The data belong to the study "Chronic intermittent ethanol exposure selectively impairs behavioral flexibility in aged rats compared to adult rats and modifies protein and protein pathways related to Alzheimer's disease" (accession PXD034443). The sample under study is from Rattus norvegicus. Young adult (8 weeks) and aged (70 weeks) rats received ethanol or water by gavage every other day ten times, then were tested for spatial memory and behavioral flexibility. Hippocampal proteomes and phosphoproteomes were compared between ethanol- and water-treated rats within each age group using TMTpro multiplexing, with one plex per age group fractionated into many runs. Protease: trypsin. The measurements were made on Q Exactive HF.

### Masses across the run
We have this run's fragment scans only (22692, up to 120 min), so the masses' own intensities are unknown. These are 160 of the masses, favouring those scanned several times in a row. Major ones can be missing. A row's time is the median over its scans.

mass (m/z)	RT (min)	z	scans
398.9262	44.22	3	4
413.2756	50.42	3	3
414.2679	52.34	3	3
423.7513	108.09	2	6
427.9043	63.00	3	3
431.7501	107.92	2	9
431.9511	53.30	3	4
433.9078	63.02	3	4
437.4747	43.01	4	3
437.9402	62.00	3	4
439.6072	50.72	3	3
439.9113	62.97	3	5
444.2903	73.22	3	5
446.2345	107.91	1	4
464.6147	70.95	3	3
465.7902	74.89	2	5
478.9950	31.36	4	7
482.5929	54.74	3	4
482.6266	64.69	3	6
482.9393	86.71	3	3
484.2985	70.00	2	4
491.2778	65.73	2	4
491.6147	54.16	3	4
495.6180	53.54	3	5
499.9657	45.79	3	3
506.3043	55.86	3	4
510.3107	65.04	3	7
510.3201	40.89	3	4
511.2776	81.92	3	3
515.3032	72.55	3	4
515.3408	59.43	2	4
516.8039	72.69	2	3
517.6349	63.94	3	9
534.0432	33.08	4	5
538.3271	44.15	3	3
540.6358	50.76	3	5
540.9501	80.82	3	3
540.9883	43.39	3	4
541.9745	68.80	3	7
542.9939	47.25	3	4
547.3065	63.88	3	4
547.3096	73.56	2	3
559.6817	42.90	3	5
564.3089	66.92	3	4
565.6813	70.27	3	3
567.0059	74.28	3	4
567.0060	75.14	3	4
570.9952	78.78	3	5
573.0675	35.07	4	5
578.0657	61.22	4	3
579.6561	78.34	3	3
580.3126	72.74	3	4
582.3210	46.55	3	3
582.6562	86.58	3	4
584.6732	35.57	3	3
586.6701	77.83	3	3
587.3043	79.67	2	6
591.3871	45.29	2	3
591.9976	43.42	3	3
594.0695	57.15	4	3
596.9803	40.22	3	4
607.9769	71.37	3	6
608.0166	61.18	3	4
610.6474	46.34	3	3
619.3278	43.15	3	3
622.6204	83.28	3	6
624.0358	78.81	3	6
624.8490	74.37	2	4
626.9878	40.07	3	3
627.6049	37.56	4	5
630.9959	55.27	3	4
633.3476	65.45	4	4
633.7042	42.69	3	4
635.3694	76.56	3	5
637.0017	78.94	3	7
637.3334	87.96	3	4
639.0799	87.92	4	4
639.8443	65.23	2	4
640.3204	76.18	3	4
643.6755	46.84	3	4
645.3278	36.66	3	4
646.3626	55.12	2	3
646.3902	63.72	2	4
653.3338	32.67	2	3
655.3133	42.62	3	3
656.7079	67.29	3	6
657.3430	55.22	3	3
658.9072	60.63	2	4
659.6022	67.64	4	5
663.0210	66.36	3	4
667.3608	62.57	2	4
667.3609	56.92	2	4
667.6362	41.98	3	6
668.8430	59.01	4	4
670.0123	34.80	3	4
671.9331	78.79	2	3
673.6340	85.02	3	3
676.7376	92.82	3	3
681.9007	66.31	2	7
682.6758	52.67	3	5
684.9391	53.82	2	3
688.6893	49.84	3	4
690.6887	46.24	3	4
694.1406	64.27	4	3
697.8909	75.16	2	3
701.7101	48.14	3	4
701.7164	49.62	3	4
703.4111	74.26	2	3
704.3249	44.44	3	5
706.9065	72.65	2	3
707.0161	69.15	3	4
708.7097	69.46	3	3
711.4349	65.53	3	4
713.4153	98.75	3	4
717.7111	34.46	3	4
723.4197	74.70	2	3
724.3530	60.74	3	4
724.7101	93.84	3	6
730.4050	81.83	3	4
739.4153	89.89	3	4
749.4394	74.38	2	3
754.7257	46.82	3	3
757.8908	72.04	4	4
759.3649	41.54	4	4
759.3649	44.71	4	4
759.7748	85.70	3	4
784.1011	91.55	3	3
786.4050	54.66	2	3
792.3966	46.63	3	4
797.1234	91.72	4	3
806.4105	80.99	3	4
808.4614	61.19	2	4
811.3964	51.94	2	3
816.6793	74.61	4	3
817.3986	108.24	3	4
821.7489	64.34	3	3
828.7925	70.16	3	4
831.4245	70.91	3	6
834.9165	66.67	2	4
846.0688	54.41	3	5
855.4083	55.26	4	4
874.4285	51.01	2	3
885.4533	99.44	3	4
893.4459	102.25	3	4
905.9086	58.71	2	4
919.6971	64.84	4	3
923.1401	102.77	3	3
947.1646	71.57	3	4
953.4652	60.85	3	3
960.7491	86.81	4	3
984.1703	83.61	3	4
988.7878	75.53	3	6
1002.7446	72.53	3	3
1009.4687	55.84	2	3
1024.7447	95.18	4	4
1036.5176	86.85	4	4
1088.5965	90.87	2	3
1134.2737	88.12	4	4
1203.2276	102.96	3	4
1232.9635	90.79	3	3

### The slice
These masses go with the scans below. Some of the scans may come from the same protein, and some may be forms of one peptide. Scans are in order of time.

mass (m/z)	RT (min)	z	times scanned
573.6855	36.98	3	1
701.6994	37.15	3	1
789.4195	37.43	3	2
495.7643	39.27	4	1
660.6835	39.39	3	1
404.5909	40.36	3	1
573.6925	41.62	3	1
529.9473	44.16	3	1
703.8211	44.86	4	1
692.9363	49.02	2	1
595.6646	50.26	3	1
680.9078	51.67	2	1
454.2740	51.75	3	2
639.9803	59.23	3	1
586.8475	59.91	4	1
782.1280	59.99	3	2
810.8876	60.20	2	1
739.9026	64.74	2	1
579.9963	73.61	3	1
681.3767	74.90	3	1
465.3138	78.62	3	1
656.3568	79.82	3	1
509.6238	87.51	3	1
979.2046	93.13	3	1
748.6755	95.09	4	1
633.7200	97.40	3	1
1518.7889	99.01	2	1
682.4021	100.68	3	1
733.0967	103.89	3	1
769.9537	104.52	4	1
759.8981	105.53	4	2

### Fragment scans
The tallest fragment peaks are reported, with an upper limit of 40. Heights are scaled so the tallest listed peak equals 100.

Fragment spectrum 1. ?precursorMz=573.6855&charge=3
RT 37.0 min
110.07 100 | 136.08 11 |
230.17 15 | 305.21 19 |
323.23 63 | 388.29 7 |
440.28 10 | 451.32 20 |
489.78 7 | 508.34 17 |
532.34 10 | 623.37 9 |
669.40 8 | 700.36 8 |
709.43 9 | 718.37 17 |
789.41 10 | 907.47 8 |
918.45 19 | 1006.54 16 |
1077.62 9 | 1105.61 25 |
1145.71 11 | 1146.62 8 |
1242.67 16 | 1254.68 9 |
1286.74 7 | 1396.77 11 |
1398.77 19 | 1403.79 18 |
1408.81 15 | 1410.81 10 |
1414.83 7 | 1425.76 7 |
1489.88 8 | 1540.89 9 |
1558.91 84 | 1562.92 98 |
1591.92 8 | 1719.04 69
Assignment: [TMTpro]-RPPAPLSSTGK[TMTpro]
Probability correct: 60%
Source protein: AT-rich interaction domain 1B (Arid1b, A0ABK0M6J6), if the peptide is right
Matched peaks:
* 1719.04 = precursor
* 451.32 = y1
* 305.21 = intact tag
* 508.34 = y2
* 709.43 = b4-NH3

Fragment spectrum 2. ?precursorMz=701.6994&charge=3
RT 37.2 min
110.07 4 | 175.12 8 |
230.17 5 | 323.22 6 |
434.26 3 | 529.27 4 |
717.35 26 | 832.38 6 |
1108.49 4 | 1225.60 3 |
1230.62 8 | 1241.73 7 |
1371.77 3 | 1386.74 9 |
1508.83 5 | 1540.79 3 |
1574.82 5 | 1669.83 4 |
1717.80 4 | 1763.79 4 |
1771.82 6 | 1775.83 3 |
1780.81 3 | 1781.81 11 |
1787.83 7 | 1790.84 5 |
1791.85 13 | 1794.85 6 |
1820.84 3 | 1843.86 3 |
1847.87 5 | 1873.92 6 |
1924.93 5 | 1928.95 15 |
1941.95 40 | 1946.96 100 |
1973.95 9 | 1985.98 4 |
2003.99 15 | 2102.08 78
Assignment: [TMTpro]-EEK[TMTpro]FEDTSPAGER
Probability correct: 99%
Source protein: Heat shock protein 75 kDa, mitochondrial (Trap1, Q5XHZ0)
Matched peaks:
* 717.35 = y7
* 1386.74 = b6
* 175.12 = y1
* 832.38 = y8
* 1574.82 = b8
* 1108.49 = y10
* 529.27 = y5
* 1669.83 = y12
* 1540.79 = y11
* 434.26 = b1

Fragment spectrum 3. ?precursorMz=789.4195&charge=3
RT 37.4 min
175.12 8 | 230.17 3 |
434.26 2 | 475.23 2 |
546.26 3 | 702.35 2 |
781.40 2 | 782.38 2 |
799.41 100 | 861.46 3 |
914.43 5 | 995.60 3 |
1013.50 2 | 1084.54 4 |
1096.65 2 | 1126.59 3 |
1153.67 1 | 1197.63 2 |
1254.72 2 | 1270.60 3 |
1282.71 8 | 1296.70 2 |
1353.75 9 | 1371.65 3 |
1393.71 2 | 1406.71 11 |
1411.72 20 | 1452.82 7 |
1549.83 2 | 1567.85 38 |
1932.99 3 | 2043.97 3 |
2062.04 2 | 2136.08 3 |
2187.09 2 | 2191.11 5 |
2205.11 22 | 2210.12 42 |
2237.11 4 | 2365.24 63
Assignment: [TMTpro]-EK[TMTpro]ETGEAVDPGVAGAGDR
Probability correct: 99%
Source protein: Glutamate-rich 5 (Erich5, F1M6T7)
Matched peaks:
* 799.41 = y9
* 1567.85 = b9
* 1353.75 = b7
* 1282.71 = b6
* 175.12 = y1
* 1452.82 = b8
* 914.43 = y10
* 1084.54 = y12
* 546.26 = y6
* 995.60 = b3
* 1371.65 = y15
* 1270.60 = y14
* 1932.99 = y17
* 861.46 = b11²⁺
* 434.26 = b1
* 1013.50 = y11
* 1096.65 = b4
* 782.38 = y9-NH3
* 1254.72 = a6
* 702.35 = y8
* 475.23 = y5
* 781.40 = y9-H2O
* 1549.83 = b9-H2O
* 1153.67 = b5

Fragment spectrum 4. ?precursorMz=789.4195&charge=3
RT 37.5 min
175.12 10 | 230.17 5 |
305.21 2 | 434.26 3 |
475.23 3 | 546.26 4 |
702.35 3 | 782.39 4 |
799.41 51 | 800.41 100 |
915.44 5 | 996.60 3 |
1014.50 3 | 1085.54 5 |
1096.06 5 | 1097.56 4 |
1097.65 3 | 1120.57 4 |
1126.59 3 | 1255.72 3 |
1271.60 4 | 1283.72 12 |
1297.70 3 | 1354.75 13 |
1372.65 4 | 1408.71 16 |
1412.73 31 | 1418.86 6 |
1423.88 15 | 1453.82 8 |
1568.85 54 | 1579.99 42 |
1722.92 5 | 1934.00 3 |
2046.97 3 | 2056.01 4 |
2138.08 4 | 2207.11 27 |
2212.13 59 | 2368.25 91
The same precursor as scan 3 and at about the same time. The peaks in common include scan 3's b1, y1, y5, y6, y8 and y9.
Assignment: [TMTpro]-EK[TMTpro]ETGEAVDPGVAGAGDR
Probability correct: 90%
Source protein: Glutamate-rich 5 (Erich5, F1M6T7)
Matched peaks:
* 799.41 = y9
* 175.12 = y1
* 546.26 = y6
* 782.39 = y9-NH3
* 434.26 = b1
* 702.35 = y8
* 475.23 = y5
* 305.21 = intact tag

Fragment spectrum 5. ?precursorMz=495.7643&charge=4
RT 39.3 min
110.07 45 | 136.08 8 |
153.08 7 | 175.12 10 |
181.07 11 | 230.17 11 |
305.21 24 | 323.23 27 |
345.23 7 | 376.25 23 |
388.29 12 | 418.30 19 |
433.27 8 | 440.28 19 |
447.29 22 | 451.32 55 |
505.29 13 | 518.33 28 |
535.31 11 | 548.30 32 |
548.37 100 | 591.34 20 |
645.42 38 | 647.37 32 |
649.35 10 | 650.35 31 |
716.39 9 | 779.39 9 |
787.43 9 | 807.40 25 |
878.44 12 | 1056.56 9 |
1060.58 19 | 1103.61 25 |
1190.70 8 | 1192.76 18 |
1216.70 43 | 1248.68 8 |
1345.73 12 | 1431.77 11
Assignment: [TMTpro]-AAAEC[Carbamidomethyl]AQEAEPPK[TMTpro]
Probability correct: 99%
Source protein: Protein unc-13 homolog A (Unc13a, Q62768)
Matched peaks:
* 548.37 = y2
* 451.32 = y1
* 645.42 = y3
* 647.37 = b4
* 518.33 = b3
* 807.40 = b5
* 305.21 = intact tag
* 376.25 = b1
* 447.29 = b2
* 878.44 = b6

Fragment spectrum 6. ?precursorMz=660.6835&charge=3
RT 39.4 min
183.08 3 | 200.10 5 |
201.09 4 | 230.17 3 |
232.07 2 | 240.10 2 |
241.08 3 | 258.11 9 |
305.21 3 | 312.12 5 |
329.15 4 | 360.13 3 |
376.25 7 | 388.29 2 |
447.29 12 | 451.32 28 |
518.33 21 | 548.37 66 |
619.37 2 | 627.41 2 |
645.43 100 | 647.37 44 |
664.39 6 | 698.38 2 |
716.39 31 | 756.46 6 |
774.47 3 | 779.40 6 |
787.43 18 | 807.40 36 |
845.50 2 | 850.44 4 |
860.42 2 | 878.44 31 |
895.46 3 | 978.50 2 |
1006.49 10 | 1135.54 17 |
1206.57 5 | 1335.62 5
The same neutral mass as scan 5, at another charge and at about the same time. Recurring here: scan 5's b2, b3, b4, b5, b6, y1, y2 and y3.
Assignment: [TMTpro]-AAAEC[Carbamidomethyl]AQEAEPPK[TMTpro]
Probability correct: 99%
Source protein: Protein unc-13 homolog A (Unc13a, Q62768)
Matched peaks:
* 645.43 = y3
* 548.37 = y2
* 647.37 = b4
* 807.40 = b5
* 878.44 = b6
* 451.32 = y1
* 518.33 = b3
* 1135.54 = b8
* 447.29 = b2
* 1006.49 = b7
* 258.11 = int QE
* 376.25 = b1
* 779.40 = a5
* 756.46 = y4-H2O
* 200.10 = int AQ
* 1335.62 = b10
* 1206.57 = b9
* 329.15 = int AQE
* 201.09 = int AE
* 850.44 = a6
* 360.13 = int C[Carbamidomethyl]AQ
* 183.08 = int AE-H2O
* 305.21 = intact tag
* 774.47 = y4
* 845.50 = y5
* 619.37 = a4
* 978.50 = a7
* 627.41 = y3-H2O
* 240.10 = int QE-H2O
* 860.42 = b6-H2O
* 232.07 = int C[Carbamidomethyl]A

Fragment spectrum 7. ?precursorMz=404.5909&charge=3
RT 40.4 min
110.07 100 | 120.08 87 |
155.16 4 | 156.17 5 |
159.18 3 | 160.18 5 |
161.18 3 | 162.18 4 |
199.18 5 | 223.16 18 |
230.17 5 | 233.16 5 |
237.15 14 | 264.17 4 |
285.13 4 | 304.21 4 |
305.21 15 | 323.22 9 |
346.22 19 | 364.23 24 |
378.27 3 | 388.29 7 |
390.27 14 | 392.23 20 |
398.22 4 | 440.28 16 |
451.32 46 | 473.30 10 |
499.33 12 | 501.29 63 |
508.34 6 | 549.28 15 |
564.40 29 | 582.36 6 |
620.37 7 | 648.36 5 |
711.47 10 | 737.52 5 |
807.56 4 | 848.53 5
Assignment: HLIHFLK[TMTpro]
Probability correct: 95%
Source protein: Spermatogenesis-defective protein 39 homolog (Vipas39, Q5PQN6)
Matched peaks:
* 110.07 = imm. H
* 120.08 = imm. F
* 501.29 = b4
* 451.32 = y1
* 564.40 = y2
* 364.23 = b3
* 346.22 = b3-H2O
* 223.16 = a2
* 305.21 = intact tag
* 473.30 = a4
* 711.47 = y3
* 620.37 = a5
* 648.36 = b5
* 848.53 = y4
* 398.22 = int IHF
* 285.13 = int HF

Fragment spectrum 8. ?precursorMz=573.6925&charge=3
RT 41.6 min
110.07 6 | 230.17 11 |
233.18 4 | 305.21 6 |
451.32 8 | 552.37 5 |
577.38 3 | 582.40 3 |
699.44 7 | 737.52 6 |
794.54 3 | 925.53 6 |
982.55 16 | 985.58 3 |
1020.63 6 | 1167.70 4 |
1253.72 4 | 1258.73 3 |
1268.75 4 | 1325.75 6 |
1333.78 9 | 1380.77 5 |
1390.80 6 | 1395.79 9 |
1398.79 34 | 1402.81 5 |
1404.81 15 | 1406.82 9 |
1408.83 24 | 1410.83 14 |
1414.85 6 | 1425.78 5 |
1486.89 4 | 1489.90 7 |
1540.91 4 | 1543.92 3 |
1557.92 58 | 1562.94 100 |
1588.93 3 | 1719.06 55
Assignment: [TMTpro]-K[TMTpro]GPEFTK[TMTpro]
Probability correct: 90%
Source protein: Regulation of nuclear pre-mRNA domain-containing protein 1A (RGD1307374_predicted, A6J2K6)
Matched peaks:
* 1719.06 = precursor
* 982.55 = y6
* 451.32 = y1
* 699.44 = y3
* 925.53 = y5
* 737.52 = b1
* 1020.63 = b4
* 305.21 = intact tag
* 552.37 = y2
* 1167.70 = b5
* 1268.75 = b6
* 794.54 = b2

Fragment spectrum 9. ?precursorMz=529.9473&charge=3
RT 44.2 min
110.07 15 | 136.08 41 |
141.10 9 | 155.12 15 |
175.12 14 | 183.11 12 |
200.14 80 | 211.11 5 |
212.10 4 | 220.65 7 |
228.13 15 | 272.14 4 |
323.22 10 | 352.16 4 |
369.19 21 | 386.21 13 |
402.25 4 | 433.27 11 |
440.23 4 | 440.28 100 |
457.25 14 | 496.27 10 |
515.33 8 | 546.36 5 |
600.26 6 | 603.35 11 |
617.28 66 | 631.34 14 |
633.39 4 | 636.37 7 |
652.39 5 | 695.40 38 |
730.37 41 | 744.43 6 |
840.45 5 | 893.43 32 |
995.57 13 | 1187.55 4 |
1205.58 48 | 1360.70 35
Assignment: [TMTpro]-NIYYLC[Carbamidomethyl]APNR
Probability correct: 99%
Source protein: Heat shock protein 75 kDa, mitochondrial (Trap1, Q5XHZ0)
Matched peaks:
* 617.28 = y5
* 730.37 = y6
* 136.08 = imm. Y
* 695.40 = b3
* 893.43 = y7
* 369.19 = y3-NH3
* 175.12 = y1
* 457.25 = y4
* 386.21 = y3
* 600.26 = y5-NH3
* 272.14 = y2-NH3
* 440.23 = y4-NH3

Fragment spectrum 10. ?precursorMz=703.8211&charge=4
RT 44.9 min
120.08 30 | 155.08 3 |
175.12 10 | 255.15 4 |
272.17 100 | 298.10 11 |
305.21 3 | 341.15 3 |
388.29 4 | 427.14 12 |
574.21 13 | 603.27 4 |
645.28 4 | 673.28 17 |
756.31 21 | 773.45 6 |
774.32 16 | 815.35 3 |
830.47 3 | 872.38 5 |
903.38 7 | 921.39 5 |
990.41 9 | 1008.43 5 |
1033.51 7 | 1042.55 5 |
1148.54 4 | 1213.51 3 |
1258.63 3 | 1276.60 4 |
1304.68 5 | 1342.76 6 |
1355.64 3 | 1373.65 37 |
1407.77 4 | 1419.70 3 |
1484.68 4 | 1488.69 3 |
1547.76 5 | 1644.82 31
Assignment: C[Carbamidomethyl]HEFVTFSC[Carbamidomethyl]PGADK[TMTpro]GPDTDDPR
Probability correct: 99%
Source protein: Protein kinase C alpha type (Prkca, P05696)
Matched peaks:
* 272.17 = y2
* 1644.82 = y13
* 120.08 = imm. F
* 756.31 = b6-H2O
* 673.28 = b5
* 774.32 = b6
* 574.21 = b4
* 427.14 = b3
* 298.10 = b2
* 175.12 = y1
* 990.41 = b8-H2O
* 903.38 = b7-H2O
* 773.45 = int PGADK[TMTpro]
* 872.38 = y8
* 921.39 = b7
* 1304.68 = y9
* 1008.43 = b8
* 1547.76 = y12
* 645.28 = a5
* 255.15 = y2-NH3
* 603.27 = y5
* 815.35 = y7
* 341.15 = int PGAD
* 1419.70 = y10
* 830.47 = int PGADK[TMTpro]G
* 155.08 = int PG
* 305.21 = intact tag

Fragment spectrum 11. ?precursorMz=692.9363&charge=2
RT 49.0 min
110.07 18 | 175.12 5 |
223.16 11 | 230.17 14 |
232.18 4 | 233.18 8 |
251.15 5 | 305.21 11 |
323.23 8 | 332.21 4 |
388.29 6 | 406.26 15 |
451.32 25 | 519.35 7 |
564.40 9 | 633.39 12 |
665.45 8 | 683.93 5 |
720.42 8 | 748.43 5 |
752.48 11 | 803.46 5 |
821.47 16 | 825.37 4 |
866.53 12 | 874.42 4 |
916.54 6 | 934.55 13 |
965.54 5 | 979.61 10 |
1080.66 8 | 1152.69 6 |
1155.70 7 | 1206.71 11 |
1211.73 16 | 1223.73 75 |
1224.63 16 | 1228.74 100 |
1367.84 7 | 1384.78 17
Assignment: [TMTpro]-TLNSTLK[TMTpro]
Probability correct: 85%
Other contenders: [TMTpro]-TINSTLK[TMTpro] - 15%
These differ only by I and L, which have the same mass.
Source protein: Interactor protein for cytohesin exchange factors 1 (Ipcef1, Q80VL0)
Matched peaks, taking the likeliest candidate:
* 451.32 = y1
* 821.47 = b5
* 406.26 = b1
* 934.55 = b6
* 866.53 = y5
* 633.39 = b3
* 305.21 = intact tag
* 752.48 = y4
* 979.61 = y6
* 564.40 = y2
* 720.42 = b4
* 665.45 = y3
* 519.35 = b2
* 916.54 = b6-H2O
* 803.46 = b5-H2O
* 683.93 = precursor-H2O²⁺

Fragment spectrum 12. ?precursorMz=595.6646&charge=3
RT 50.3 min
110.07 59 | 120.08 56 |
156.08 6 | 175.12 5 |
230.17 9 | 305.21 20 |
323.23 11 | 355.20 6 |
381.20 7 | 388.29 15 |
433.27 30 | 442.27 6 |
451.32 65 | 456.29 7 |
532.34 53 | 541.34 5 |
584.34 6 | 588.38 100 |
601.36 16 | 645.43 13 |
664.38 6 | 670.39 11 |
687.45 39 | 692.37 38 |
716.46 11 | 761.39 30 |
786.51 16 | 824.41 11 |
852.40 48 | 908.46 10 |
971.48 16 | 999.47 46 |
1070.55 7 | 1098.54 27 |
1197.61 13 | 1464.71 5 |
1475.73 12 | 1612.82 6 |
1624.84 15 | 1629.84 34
Assignment: [TMTpro]-QVC[Carbamidomethyl]C[Carbamidomethyl]FVVHK[TMTpro]
Probability correct: 99%
Source protein: Protein kinase C alpha type (Prkca, P05696) (or a close relative)
Matched peaks:
* 588.38 = y2
* 451.32 = y1
* 110.07 = imm. H
* 120.08 = imm. F
* 532.34 = b2
* 852.40 = b4
* 999.47 = b5
* 687.45 = y3
* 692.37 = b3
* 433.27 = b1
* 1098.54 = b6
* 305.21 = intact tag
* 786.51 = y4
* 971.48 = a5
* 1197.61 = b7
* 824.41 = a4
* 1070.55 = a6
* 664.38 = a3

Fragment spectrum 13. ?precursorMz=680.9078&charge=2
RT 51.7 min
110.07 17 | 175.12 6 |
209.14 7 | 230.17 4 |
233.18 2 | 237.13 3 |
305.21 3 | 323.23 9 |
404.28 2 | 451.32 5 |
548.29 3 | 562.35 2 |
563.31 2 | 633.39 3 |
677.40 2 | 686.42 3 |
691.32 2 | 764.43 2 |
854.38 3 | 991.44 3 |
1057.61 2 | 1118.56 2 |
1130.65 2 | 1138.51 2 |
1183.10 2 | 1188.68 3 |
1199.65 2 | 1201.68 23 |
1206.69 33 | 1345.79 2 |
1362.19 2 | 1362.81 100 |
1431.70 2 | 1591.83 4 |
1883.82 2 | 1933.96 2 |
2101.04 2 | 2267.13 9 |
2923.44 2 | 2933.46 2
Assignment: [TMTpro]-SGNLSFK[TMTpro]
Probability correct: 85%
Source protein: Glucosamine-6-phosphate isomerase (Gnpda2, F7FL82)
Matched peaks:
* 451.32 = y1
* 305.21 = intact tag
* 563.31 = b3

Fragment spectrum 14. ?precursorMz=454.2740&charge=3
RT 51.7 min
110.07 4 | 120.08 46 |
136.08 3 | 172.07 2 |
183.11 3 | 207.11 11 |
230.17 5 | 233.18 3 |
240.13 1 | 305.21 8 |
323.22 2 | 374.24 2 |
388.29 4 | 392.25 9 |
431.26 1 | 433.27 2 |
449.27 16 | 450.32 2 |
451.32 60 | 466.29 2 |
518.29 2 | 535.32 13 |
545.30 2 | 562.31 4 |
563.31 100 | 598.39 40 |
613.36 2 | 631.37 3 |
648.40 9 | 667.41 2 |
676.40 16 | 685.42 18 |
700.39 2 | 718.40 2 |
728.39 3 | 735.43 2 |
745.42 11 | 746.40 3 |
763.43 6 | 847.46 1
Assignment: [TMTpro]-SGNLSFK[TMTpro]
Probability correct: 99%
Source protein: Glucosamine-6-phosphate isomerase (Gnpda2, F7FL82)
Matched peaks:
* 563.31 = b3
* 451.32 = y1
* 120.08 = imm. F
* 598.39 = y2
* 685.42 = y3
* 676.40 = b4
* 449.27 = b2
* 535.32 = a3
* 745.42 = b5-H2O
* 392.25 = b1
* 648.40 = a4
* 305.21 = intact tag
* 763.43 = b5
* 746.40 = b5-NH3
* 735.43 = a5
* 545.30 = b3-H2O
* 667.41 = y3-H2O
* 172.07 = int GN
* 431.26 = b2-H2O

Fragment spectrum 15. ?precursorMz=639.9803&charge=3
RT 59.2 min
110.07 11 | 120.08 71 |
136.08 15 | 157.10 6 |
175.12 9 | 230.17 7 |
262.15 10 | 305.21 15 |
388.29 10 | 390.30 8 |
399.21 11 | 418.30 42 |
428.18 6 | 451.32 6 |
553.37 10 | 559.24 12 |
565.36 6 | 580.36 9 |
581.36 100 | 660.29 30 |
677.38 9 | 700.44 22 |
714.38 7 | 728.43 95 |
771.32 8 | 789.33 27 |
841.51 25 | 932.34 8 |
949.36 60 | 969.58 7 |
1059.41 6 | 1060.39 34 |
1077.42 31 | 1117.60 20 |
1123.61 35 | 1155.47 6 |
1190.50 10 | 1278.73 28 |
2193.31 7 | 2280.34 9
Assignment: [TMTpro]-LYFLQC[Carbamidomethyl]ETC[Carbamidomethyl]HSR
Probability correct: 99%
Source protein: Eukaryotic translation initiation factor 2 subunit 2 (Eif2s2, A6KI11)
Matched peaks:
* 581.36 = b2
* 728.43 = b3
* 120.08 = imm. F
* 949.36 = y7
* 418.30 = b1
* 1060.39 = y8-NH3
* 1077.42 = y8
* 660.29 = y5
* 789.33 = y6
* 841.51 = b4
* 700.44 = a3
* 305.21 = intact tag
* 136.08 = imm. Y
* 559.24 = y4
* 110.07 = imm. H
* 399.21 = y3
* 1190.50 = y9
* 262.15 = y2
* 553.37 = a2
* 175.12 = y1
* 390.30 = a1
* 771.32 = y6-H2O
* 932.34 = y7-NH3
* 969.58 = b5
* 1059.41 = y8-H2O

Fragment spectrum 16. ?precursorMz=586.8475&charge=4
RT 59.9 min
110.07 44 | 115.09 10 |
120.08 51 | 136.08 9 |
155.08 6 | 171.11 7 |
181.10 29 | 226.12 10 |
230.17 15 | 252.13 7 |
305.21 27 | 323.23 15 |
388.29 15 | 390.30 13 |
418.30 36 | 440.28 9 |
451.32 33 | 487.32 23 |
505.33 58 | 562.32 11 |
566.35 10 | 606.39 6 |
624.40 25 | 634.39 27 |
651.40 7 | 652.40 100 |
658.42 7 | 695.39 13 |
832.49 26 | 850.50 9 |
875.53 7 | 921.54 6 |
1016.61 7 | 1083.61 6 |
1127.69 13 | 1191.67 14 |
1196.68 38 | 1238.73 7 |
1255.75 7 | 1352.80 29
Assignment: [TMTpro]-ISFPTAAPQK[TMTpro]EDK[TMTpro]
Probability correct: 99%
Source protein: Protein unc-13 homolog A (Unc13a, Q62768)
Matched peaks:
* 652.40 = b3
* 505.33 = b2
* 120.08 = imm. F
* 418.30 = b1
* 451.32 = y1
* 1352.80 = y6
* 305.21 = intact tag
* 634.39 = b3-H2O
* 832.49 = b5-H2O
* 624.40 = a3
* 487.32 = b2-H2O
* 1127.69 = y4
* 695.39 = y3
* 390.30 = a1
* 566.35 = y2
* 226.12 = int PQ
* 850.50 = b5
* 658.42 = int PQK[TMTpro]
* 1255.75 = y5
* 1238.73 = y5-NH3
* 921.54 = b6

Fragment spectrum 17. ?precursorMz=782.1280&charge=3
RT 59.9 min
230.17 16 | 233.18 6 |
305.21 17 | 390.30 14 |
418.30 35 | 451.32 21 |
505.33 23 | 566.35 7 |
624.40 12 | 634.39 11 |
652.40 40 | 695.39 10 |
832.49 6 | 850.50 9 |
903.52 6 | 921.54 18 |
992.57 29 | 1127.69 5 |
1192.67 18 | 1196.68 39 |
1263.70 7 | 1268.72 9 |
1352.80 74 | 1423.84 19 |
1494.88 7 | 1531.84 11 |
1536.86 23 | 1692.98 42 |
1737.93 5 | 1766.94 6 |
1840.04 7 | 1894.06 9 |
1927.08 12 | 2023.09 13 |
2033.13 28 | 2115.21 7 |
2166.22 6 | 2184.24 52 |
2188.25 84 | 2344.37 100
Same neutral mass as scan 16, in a different charge state and at about the same time. Recurring here: that scan's b3, b5, b6, y1, y2, y3, y4 and y6.
Assignment: [TMTpro]-ISFPTAAPQK[TMTpro]EDK[TMTpro]
Probability correct: 99%
Source protein: Protein unc-13 homolog A (Unc13a, Q62768)
Matched peaks:
* 2344.37 = precursor
* 1352.80 = y6
* 1692.98 = y10
* 652.40 = b3
* 418.30 = b1
* 992.57 = b7
* 505.33 = b2
* 451.32 = y1
* 1423.84 = y7
* 921.54 = b6
* 305.21 = intact tag
* 390.30 = a1
* 1927.08 = y12
* 624.40 = a3
* 634.39 = b3-H2O
* 695.39 = y3
* 1894.06 = b12
* 850.50 = b5
* 566.35 = y2
* 1494.88 = y8
* 1840.04 = y11
* 832.49 = b5-H2O
* 903.52 = b6-H2O
* 1127.69 = y4

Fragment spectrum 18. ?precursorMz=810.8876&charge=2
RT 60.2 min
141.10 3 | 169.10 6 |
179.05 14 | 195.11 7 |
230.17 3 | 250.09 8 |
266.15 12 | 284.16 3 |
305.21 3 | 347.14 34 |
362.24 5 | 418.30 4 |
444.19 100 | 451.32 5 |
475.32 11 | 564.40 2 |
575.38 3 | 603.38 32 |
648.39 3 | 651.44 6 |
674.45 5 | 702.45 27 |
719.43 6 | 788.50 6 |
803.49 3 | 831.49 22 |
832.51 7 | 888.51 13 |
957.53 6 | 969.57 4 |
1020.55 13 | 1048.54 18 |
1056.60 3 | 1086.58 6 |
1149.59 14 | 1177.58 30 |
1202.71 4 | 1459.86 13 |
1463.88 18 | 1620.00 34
Assignment: [TMTpro]-GLQVEGC[Carbamidomethyl]EPPAC[Carbamidomethyl]
Probability correct: 99%
Source protein: Thimet oligopeptidase (Thop1, P24155)
Matched peaks:
* 444.19 = y4
* 347.14 = y3
* 603.38 = b3
* 1177.58 = b8
* 702.45 = b4
* 831.49 = b5
* 1048.54 = b7
* 179.05 = y1
* 1149.59 = a8
* 1020.55 = a7
* 888.51 = b6
* 266.15 = int PPA
* 475.32 = b2
* 250.09 = y2
* 195.11 = int PP
* 169.10 = int PA
* 674.45 = a4
* 362.24 = b1
* 141.10 = int PA-CO
* 305.21 = intact tag
* 803.49 = a5
* 575.38 = a3

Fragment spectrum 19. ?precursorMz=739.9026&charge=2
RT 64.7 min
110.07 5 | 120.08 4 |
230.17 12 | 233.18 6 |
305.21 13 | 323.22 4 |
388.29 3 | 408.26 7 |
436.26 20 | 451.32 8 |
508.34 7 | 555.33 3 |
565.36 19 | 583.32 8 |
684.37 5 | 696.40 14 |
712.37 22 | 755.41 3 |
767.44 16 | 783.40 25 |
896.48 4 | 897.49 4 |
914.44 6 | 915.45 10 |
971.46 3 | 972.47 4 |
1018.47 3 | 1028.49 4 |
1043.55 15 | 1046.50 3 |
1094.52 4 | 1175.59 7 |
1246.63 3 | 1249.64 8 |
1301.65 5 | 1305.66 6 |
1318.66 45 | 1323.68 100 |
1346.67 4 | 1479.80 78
Assignment: [TMTpro]-MFEAMGGK[TMTpro]
Probability correct: 99%
Source protein: Protein unc-13 homolog A (Unc13a, Q62768) (or a close relative)
Matched peaks:
* 783.40 = b4
* 712.37 = b3
* 436.26 = b1
* 565.36 = y3
* 767.44 = y5
* 1043.55 = y7
* 696.40 = y4
* 305.21 = intact tag
* 583.32 = b2
* 451.32 = y1
* 508.34 = y2
* 408.26 = a1
* 914.44 = b5
* 684.37 = a3
* 1028.49 = b7
* 896.48 = y6
* 120.08 = imm. F
* 555.33 = a2
* 755.41 = a4
* 971.46 = b6

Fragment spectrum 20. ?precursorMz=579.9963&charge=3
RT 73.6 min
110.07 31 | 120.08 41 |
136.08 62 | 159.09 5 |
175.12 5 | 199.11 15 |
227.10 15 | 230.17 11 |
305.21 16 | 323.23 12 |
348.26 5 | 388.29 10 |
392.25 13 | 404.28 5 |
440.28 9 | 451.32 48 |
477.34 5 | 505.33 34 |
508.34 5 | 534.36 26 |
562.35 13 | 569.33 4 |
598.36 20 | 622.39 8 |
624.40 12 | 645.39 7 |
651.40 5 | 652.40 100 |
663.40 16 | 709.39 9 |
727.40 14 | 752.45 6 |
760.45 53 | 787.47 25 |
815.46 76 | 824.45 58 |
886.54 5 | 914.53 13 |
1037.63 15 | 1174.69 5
Assignment: [TMTpro]-SIFYVPEM[Oxidation]K[TMTpro]
Probability correct: 99%
Source protein: Heat shock protein 75 kDa, mitochondrial (Trap1, Q5XHZ0)
Matched peaks:
* 652.40 = b3
* 815.46 = b4
* 136.08 = imm. Y
* 824.45 = y4
* 760.45 = y4-CH4SO
* 451.32 = y1
* 120.08 = imm. F
* 505.33 = b2
* 534.36 = y2-CH4SO
* 787.47 = a4
* 598.36 = y2
* 305.21 = intact tag
* 663.40 = y3-CH4SO
* 199.11 = int PE-CO
* 227.10 = int PE
* 727.40 = y3
* 914.53 = b5
* 392.25 = b1
* 624.40 = a3
* 709.39 = y3-H2O
* 886.54 = a5
* 477.34 = a2

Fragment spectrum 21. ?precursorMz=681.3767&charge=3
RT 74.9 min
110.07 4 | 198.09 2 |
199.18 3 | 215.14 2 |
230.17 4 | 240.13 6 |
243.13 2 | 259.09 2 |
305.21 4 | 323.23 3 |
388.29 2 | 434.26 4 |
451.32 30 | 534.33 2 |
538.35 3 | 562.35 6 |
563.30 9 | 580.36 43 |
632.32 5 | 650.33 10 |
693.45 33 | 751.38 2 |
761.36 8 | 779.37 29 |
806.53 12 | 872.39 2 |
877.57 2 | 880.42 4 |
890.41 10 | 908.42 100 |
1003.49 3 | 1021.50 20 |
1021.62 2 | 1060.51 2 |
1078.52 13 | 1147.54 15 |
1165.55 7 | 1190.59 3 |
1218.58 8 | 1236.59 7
Assignment: [TMTpro]-EESEELGSALLEK[TMTpro]
Probability correct: 99%
Source protein: E3 ubiquitin-protein ligase Praja-2 (Pja2, Q63364)
Matched peaks:
* 908.42 = b5
* 580.36 = y2
* 693.45 = y3
* 451.32 = y1
* 779.37 = b4
* 1021.50 = b6
* 1147.54 = b8-H2O
* 1078.52 = b7
* 806.53 = y4
* 890.41 = b5-H2O
* 650.33 = b3
* 563.30 = b2
* 761.36 = b4-H2O
* 1218.58 = b9-H2O
* 1236.59 = b9
* 1165.55 = b8
* 562.35 = y2-H2O
* 632.32 = b3-H2O
* 880.42 = a5
* 434.26 = b1
* 305.21 = intact tag
* 1003.49 = b6-H2O
* 1060.51 = b7-H2O
* 877.57 = y5
* 259.09 = int EE
* 1021.62 = y7
* 751.38 = a4
* 243.13 = int EL
* 215.14 = int EL-CO

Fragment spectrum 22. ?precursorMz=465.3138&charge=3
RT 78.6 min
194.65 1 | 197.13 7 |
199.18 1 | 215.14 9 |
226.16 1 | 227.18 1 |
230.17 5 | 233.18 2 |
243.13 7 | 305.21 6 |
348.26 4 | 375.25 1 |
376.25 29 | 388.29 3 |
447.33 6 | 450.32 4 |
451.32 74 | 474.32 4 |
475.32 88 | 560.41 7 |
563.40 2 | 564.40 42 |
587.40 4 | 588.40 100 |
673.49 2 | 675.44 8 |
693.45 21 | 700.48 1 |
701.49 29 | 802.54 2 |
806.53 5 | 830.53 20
Assignment: [TMTpro]-AVILELK[TMTpro]
Probability correct: 99%
Source protein: Thimet oligopeptidase (Thop1, P24155)
Matched peaks:
* 588.40 = b3
* 475.32 = b2
* 451.32 = y1
* 564.40 = y2
* 701.49 = b4
* 376.25 = b1
* 693.45 = y3
* 830.53 = b5
* 215.14 = int LE-CO
* 675.44 = y3-H2O
* 560.41 = a3
* 243.13 = int LE
* 447.33 = a2
* 305.21 = intact tag
* 806.53 = y4
* 348.26 = a1
* 802.54 = a5
* 673.49 = a4
* 199.18 = int IL-CO
* 226.16 = y1²⁺
* 227.18 = int IL

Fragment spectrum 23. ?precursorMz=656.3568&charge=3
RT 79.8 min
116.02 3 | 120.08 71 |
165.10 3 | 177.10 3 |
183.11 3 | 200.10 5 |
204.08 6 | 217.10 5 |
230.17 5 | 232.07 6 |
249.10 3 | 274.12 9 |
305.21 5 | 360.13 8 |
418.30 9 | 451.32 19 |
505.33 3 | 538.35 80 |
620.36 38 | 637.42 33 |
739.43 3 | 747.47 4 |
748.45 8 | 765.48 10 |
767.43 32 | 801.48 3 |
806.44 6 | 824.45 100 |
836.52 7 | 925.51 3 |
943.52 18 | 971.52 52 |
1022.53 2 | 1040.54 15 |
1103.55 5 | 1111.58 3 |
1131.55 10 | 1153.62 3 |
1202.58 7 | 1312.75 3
Assignment: [TMTpro]-LSDFGFC[Carbamidomethyl]AQVSK[TMTpro]
Probability correct: 99%
Source protein: Serine/threonine-protein kinase PAK 5 (Pak5, D4A280)
Matched peaks:
* 824.45 = b5
* 538.35 = y2
* 120.08 = imm. F
* 971.52 = b6
* 620.36 = b3
* 637.42 = y3
* 767.43 = b4
* 451.32 = y1
* 943.52 = a6
* 1131.55 = b7
* 765.48 = y4
* 418.30 = b1
* 748.45 = y4-NH3
* 360.13 = int C[Carbamidomethyl]AQ
* 836.52 = y5
* 1202.58 = b8
* 232.07 = int C[Carbamidomethyl]A
* 806.44 = b5-H2O
* 204.08 = int C[Carbamidomethyl]A-CO
* 305.21 = intact tag
* 200.10 = int AQ
* 1103.55 = a7
* 747.47 = y4-H2O
* 739.43 = a4
* 505.33 = b2

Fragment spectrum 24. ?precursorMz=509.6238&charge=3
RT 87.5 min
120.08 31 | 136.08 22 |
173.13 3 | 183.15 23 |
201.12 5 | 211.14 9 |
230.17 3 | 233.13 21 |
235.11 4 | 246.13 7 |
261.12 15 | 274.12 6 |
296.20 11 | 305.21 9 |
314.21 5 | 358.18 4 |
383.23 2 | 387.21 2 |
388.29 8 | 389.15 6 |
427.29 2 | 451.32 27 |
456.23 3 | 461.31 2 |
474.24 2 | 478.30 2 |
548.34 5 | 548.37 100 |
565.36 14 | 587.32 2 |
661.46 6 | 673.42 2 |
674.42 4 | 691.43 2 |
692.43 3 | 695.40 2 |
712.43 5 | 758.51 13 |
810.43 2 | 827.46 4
Assignment: LSLLC[Carbamidomethyl]IDFNK[TMTpro]
Probability correct: 99%
Source protein: Thimet oligopeptidase (Thop1, P24155)
Matched peaks:
* 120.08 = imm. F
* 451.32 = y1
* 565.36 = y2
* 296.20 = b3-H2O
* 305.21 = intact tag
* 389.15 = int C[Carbamidomethyl]ID
* 548.34 = y2-NH3
* 712.43 = y3
* 314.21 = b3
* 201.12 = b2
* 827.46 = y4
* 173.13 = a2
* 387.21 = int LLC[Carbamidomethyl]
* 427.29 = b4
* 587.32 = b5
* 474.24 = int SLLC[Carbamidomethyl]
* 810.43 = y4-NH3
* 695.40 = y3-NH3

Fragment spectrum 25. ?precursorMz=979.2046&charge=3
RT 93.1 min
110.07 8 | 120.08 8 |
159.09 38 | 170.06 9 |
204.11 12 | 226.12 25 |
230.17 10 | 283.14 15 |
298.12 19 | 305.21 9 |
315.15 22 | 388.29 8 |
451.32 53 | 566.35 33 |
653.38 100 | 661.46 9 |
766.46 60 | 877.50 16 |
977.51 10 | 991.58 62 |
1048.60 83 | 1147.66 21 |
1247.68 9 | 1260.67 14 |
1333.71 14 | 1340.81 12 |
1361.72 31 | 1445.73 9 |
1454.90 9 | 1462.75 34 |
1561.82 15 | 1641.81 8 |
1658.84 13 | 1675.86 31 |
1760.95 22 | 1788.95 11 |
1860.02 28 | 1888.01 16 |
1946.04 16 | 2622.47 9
Assignment: WQTSGIFRPFIEVNIVGPQLSDK[TMTpro]
Probability correct: 99%
Source protein: Protein unc-13 homolog A (Unc13a, Q62768)
Matched peaks:
* 653.38 = y3
* 1048.60 = y7
* 991.58 = y6
* 766.46 = y4
* 451.32 = y1
* 159.09 = imm. W
* 1462.75 = b12
* 566.35 = y2
* 1675.86 = b14
* 1860.02 = a16
* 226.12 = int PQ
* 1760.95 = a15
* 315.15 = b2
* 1147.66 = y8
* 298.12 = b2-NH3
* 877.50 = y5-NH3
* 1888.01 = b16
* 283.14 = int GPQ
* 1561.82 = b13
* 1333.71 = b11
* 1658.84 = b14-NH3
* 1788.95 = b15
* 305.21 = intact tag
* 1445.73 = b12-NH3
* 120.08 = imm. F

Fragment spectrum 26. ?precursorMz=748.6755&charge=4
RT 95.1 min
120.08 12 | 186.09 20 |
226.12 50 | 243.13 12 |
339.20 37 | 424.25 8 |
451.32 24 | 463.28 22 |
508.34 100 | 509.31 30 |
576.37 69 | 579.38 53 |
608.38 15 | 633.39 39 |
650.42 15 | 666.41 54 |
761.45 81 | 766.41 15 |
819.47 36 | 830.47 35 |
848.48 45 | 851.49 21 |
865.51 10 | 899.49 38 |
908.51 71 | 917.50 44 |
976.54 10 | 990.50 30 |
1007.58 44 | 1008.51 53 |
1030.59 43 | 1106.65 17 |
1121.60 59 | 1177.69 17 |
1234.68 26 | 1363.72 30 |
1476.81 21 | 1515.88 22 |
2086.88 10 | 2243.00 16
Assignment: [TMTpro]-SALGQSC[Carbamidomethyl]LLELPQIAVVGGQSAGK[TMTpro]
Probability correct: 99%
Source protein: Dynamin-3 (Dnm3, Q08877)
Matched peaks:
* 508.34 = y2
* 761.45 = b5
* 908.51 = y7
* 576.37 = b3
* 1121.60 = b8
* 666.41 = y4
* 579.38 = y3
* 1008.51 = b7
* 226.12 = int PQ
* 848.48 = b6
* 1007.58 = y8
* 633.39 = b4
* 339.20 = int LPQ
* 830.47 = b6-H2O
* 990.50 = b7-H2O
* 1363.72 = b10
* 509.31 = int PQIAV
* 1234.68 = b9
* 451.32 = y1
* 463.28 = b2
* 1515.88 = y13
* 1476.81 = b11
* 851.49 = y6
* 186.09 = int GQ
* 1177.69 = y10
* 1106.65 = y9
* 608.38 = int PQIAVV
* 243.13 = int LE

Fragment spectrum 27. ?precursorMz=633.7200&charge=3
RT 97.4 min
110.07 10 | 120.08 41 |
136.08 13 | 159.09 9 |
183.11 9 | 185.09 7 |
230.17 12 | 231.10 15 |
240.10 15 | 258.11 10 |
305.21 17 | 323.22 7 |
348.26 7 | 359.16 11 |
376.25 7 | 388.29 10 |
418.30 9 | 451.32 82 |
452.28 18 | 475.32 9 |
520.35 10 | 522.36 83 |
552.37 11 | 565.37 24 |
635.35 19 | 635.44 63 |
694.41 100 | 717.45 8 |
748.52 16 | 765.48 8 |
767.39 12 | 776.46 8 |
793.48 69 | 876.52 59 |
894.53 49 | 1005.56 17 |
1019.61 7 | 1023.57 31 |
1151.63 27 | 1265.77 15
Assignment: [TMTpro]-FLEVTEQILAK[TMTpro]
Probability correct: 99%
Source protein: Vesicle-associated membrane protein 7 (Vamp7, Q9JHW5)
Matched peaks:
* 694.41 = b3
* 522.36 = y2
* 451.32 = y1
* 793.48 = b4
* 635.44 = y3
* 876.52 = b5-H2O
* 894.53 = b5
* 120.08 = imm. F
* 1023.57 = b6
* 1151.63 = b7
* 565.37 = b2
* 452.28 = b1
* 1005.56 = b6-H2O
* 305.21 = intact tag
* 748.52 = y4
* 231.10 = int TE
* 240.10 = int EQ-H2O
* 359.16 = int TEQ
* 258.11 = int EQ
* 765.48 = a4

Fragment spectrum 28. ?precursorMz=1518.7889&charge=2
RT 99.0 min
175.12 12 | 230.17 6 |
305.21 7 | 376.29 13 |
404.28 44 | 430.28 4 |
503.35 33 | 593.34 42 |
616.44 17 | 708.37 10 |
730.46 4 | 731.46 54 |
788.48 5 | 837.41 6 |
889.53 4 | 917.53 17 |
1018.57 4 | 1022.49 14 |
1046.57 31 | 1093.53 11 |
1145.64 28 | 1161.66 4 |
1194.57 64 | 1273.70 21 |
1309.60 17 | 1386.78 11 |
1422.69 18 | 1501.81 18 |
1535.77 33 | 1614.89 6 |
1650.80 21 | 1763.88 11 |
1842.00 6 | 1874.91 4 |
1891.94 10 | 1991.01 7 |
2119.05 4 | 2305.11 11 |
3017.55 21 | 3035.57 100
Assignment: [TMTpro]-VVLDGEEVQIDILDTAGQEDYAAIR
Probability correct: 99%
Source protein: Ras-related protein Ral-A (Rala, P63322) (or a close relative)
Matched peaks:
* 1194.57 = y11
* 731.46 = b4
* 404.28 = b1
* 593.34 = y5
* 1535.77 = y14
* 503.35 = b2
* 1046.57 = b7
* 1145.64 = b8
* 1273.70 = b9
* 1650.80 = y15
* 1422.69 = y13
* 1501.81 = b11
* 616.44 = b3
* 1309.60 = y12
* 917.53 = b6
* 1022.49 = y9
* 376.29 = a1
* 175.12 = y1
* 1386.78 = b10
* 1763.88 = y16
* 1093.53 = y10
* 1891.94 = y17
* 708.37 = y6
* 305.21 = intact tag
* 1991.01 = y18
* 1614.89 = b12
* 837.41 = y7
* 788.48 = b5
* 889.53 = a6
* 430.28 = y4
* 1874.91 = y17-NH3
* 1018.57 = a7

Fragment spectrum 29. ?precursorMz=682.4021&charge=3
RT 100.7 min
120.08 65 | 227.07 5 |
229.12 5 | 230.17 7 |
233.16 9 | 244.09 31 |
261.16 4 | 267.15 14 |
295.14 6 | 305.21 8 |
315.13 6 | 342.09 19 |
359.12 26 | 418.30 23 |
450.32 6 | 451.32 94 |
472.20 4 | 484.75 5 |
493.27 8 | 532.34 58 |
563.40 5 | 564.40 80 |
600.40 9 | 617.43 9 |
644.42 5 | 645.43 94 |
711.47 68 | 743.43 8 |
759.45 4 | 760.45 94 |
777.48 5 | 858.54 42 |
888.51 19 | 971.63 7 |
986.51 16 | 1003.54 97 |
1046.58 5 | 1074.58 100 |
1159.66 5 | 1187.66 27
Assignment: [TMTpro]-LNIDQDALFFLK[TMTpro]
Probability correct: 99%
Source protein: Autophagy related 2B (Atg2b, F1MAF8)
Matched peaks:
* 1074.58 = b7
* 1003.54 = b6
* 451.32 = y1
* 645.43 = b3
* 760.45 = b4
* 564.40 = y2
* 711.47 = y3
* 120.08 = imm. F
* 532.34 = b2
* 858.54 = y4
* 244.09 = int DQ
* 1187.66 = b8
* 359.12 = int DQD
* 418.30 = b1
* 888.51 = b5
* 986.51 = b6-NH3
* 267.15 = int FF-CO
* 233.16 = int LF-CO
* 617.43 = a3
* 305.21 = intact tag
* 743.43 = b4-NH3
* 971.63 = y5
* 295.14 = int FF
* 315.13 = int QDA
* 1046.58 = a7
* 1159.66 = a8
* 229.12 = int ID
* 261.16 = int LF
* 472.20 = int IDQD

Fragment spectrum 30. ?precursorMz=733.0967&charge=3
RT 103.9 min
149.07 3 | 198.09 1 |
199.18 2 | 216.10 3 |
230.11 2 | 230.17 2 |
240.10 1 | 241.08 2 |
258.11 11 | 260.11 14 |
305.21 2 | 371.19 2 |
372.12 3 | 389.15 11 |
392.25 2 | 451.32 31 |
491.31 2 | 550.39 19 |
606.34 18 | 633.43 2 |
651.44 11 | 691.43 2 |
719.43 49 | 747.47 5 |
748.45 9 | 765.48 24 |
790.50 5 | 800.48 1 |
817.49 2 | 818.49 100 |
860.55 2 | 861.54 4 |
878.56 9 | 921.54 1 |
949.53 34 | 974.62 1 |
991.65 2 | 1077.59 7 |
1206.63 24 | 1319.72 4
Assignment: [TMTpro]-SVDLVMQELINTVK[TMTpro]
Probability correct: 99%
Source protein: Dynamin-3 (Dnm3, Q08877)
Matched peaks:
* 818.49 = b5
* 719.43 = b4
* 949.53 = b6
* 451.32 = y1
* 1206.63 = b8
* 765.48 = y4
* 550.39 = y2
* 606.34 = b3
* 260.11 = int MQ
* 258.11 = int QE
* 651.44 = y3
* 389.15 = int MQE
* 748.45 = y4-NH3
* 878.56 = y5
* 1077.59 = b7
* 747.47 = y4-H2O
* 790.50 = a5
* 1319.72 = b9
* 861.54 = y5-NH3
* 216.10 = int NT
* 991.65 = y6
* 371.19 = int QEL
* 305.21 = intact tag
* 491.31 = b2
* 633.43 = y3-H2O
* 230.11 = int QE-CO
* 392.25 = b1
* 860.55 = y5-H2O
* 691.43 = a4
* 240.10 = int QE-H2O
* 921.54 = a6
* 974.62 = y6-NH3
* 198.09 = int NT-H2O
* 800.48 = b5-H2O

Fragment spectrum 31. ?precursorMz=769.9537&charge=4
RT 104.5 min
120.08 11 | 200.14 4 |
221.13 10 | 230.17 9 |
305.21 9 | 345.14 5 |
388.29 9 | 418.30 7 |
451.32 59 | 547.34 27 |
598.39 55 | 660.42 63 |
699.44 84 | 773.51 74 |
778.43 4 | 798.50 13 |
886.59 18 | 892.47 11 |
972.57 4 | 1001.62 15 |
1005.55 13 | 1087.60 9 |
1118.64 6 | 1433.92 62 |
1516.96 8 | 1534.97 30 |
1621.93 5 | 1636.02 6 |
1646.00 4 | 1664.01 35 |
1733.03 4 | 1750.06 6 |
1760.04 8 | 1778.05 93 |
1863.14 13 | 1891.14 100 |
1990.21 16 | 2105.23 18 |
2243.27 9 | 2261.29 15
Assignment: [TMTpro]-LELLIDK[TMTpro]TENLVDSSVTFK[TMTpro]
Probability correct: 99%
Source protein: Vesicle-associated membrane protein 7 (Vamp7, Q9JHW5)
Matched peaks:
* 1891.14 = b11
* 1778.05 = b10
* 699.44 = y3
* 773.51 = b4
* 660.42 = b3
* 1433.92 = b7
* 451.32 = y1
* 598.39 = y2
* 1664.01 = b9
* 1534.97 = b8
* 547.34 = b2
* 2105.23 = b13
* 886.59 = b5
* 1990.21 = b12
* 2261.29 = b15-H2O
* 1001.62 = b6
* 1863.14 = a11
* 798.50 = y4
* 120.08 = imm. F
* 305.21 = intact tag
* 1087.60 = y7
* 1760.04 = b10-H2O
* 1516.96 = b8-H2O
* 418.30 = b1
* 1636.02 = a9
* 1750.06 = a10
* 345.14 = int TEN
* 778.43 = int DK[TMTpro]TE
* 972.57 = y6
* 1646.00 = b9-H2O

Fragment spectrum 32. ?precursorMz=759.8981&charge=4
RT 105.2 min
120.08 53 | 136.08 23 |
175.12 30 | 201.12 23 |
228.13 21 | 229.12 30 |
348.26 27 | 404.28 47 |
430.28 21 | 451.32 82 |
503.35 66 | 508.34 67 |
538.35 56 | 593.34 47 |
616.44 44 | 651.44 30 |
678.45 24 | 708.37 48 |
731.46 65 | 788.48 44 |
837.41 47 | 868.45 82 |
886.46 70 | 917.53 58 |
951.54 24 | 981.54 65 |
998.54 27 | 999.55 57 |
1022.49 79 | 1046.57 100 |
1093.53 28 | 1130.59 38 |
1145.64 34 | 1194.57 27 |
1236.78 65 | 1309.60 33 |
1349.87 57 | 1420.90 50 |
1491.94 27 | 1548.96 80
The same neutral mass as scan 28, in a different charge state, but 6 min later. Shared peaks include scan 28's y4, y5, y6, y7, y9, y10, y11 and y12.
Assignment: [TMTpro]-VVLDGEEVQIDILDTAGQEDYAAIR
Probability correct: 99%
Source protein: Ras-related protein Ral-A (Rala, P63322) (or a close relative)
Matched peaks:
* 1046.57 = b7
* 1022.49 = y9
* 503.35 = b2
* 731.46 = b4
* 917.53 = b6
* 708.37 = y6
* 593.34 = y5
* 404.28 = b1
* 837.41 = y7
* 616.44 = b3
* 788.48 = b5
* 1145.64 = b8
* 1309.60 = y12
* 229.12 = int LD
* 175.12 = y1
* 1093.53 = y10
* 1194.57 = y11
* 136.08 = imm. Y
* 201.12 = int LD-CO
* 228.13 = int VQ
* 430.28 = y4
Likely interfering peptide: [TMTpro]-GFEFTLMVVGESGLGK[TMTpro] (3+, m/z 760.42): y1 451.32, y2 508.34, y4 678.45, b5 886.46, y7 951.54, b6 999.55, b7 1130.59

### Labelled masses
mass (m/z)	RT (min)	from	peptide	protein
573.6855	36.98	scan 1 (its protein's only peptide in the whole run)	[TMTpro]-RPPAPLSSTGK[TMTpro] (uncertain)	Arid1b, if the peptide is right (rests on one peptide)
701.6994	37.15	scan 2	[TMTpro]-EEK[TMTpro]FEDTSPAGER	Trap1
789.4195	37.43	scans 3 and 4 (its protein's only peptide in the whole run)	[TMTpro]-EK[TMTpro]ETGEAVDPGVAGAGDR	Erich5 (rests on one peptide)
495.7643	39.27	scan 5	[TMTpro]-AAAEC[Carbamidomethyl]AQEAEPPK[TMTpro]	Unc13a
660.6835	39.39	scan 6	[TMTpro]-AAAEC[Carbamidomethyl]AQEAEPPK[TMTpro]	Unc13a
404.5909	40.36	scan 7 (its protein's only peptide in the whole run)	HLIHFLK[TMTpro]	Vipas39 (rests on one peptide)
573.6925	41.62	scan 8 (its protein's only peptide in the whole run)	[TMTpro]-K[TMTpro]GPEFTK[TMTpro]	Regulation of nuclear pre-mRNA domain-containing protein 1A (A6J2K6) (rests on one peptide)
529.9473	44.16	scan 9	[TMTpro]-NIYYLC[Carbamidomethyl]APNR	Trap1
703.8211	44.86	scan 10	C[Carbamidomethyl]HEFVTFSC[Carbamidomethyl]PGADK[TMTpro]GPDTDDPR	Prkca
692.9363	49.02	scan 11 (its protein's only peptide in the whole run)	[TMTpro]-TLNSTLK[TMTpro]	Ipcef1 (rests on one peptide)
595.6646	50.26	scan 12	[TMTpro]-QVC[Carbamidomethyl]C[Carbamidomethyl]FVVHK[TMTpro]	Prkca (or a close relative)
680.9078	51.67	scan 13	[TMTpro]-SGNLSFK[TMTpro]	Gnpda2
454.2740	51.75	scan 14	[TMTpro]-SGNLSFK[TMTpro]	Gnpda2
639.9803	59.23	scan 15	[TMTpro]-LYFLQC[Carbamidomethyl]ETC[Carbamidomethyl]HSR	Eif2s2
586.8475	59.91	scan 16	[TMTpro]-ISFPTAAPQK[TMTpro]EDK[TMTpro]	Unc13a
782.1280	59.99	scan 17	[TMTpro]-ISFPTAAPQK[TMTpro]EDK[TMTpro]	Unc13a
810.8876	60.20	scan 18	[TMTpro]-GLQVEGC[Carbamidomethyl]EPPAC[Carbamidomethyl]	Thop1
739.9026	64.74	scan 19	[TMTpro]-MFEAMGGK[TMTpro]	Unc13a (or a close relative)
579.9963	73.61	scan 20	[TMTpro]-SIFYVPEM[Oxidation]K[TMTpro]	Trap1
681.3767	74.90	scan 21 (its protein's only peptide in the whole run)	[TMTpro]-EESEELGSALLEK[TMTpro]	Pja2 (rests on one peptide)
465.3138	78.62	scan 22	[TMTpro]-AVILELK[TMTpro]	Thop1
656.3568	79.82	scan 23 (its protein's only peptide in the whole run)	[TMTpro]-LSDFGFC[Carbamidomethyl]AQVSK[TMTpro]	Pak5 (rests on one peptide)
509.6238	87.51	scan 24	LSLLC[Carbamidomethyl]IDFNK[TMTpro]	Thop1
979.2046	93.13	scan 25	WQTSGIFRPFIEVNIVGPQLSDK[TMTpro]	Unc13a
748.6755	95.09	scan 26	[TMTpro]-SALGQSC[Carbamidomethyl]LLELPQIAVVGGQSAGK[TMTpro]	Dnm3
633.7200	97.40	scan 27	[TMTpro]-FLEVTEQILAK[TMTpro]	Vamp7
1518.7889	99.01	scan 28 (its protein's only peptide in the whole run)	[TMTpro]-VVLDGEEVQIDILDTAGQEDYAAIR	Rala (or a close relative) (rests on one peptide)
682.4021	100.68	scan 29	[TMTpro]-LNIDQDALFFLK[TMTpro]	Atg2b
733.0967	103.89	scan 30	[TMTpro]-SVDLVMQELINTVK[TMTpro]	Dnm3
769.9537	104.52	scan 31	[TMTpro]-LELLIDK[TMTpro]TENLVDSSVTFK[TMTpro]	Vamp7
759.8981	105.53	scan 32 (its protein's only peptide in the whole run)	[TMTpro]-VVLDGEEVQIDILDTAGQEDYAAIR	Rala (or a close relative) (rests on one peptide)

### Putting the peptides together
- Scans 2, 9 and 20: 3 peptides of Heat shock protein 75 kDa, mitochondrial (Trap1, Q5XHZ0). These scans cover residues 343-351, 498-507 and 563-575 of its 706 residues.
- Scans 5, 6, 16, 17, 19 and 25: 4 peptides of Protein unc-13 homolog A (Unc13a, Q62768). These scans cover residues 388-400, 425-437, 1282-1289 and 1591-1613 of its 1735 residues. 1 of the peptides could also come from a close relative.
- Scans 10 and 12: 2 peptides of Protein kinase C alpha type (Prkca, P05696). These scans cover residues 68-76 and 78-99 of its 672 residues. 1 of the peptides could also come from a close relative.
- Scans 18, 22 and 24: 3 peptides of Thimet oligopeptidase (Thop1, P24155). These scans cover residues 171-180, 311-317 and 676-687 of its 687 residues.
- Scans 26 and 30: 2 peptides of Dynamin-3 (Dnm3, Q08877). These scans cover residues 21-44 and 427-440 of its 869 residues.
- Scans 27 and 31: 2 peptides of Vesicle-associated membrane protein 7 (Vamp7, Q9JHW5). These scans cover residues 25-35 and 154-172 of its 220 residues.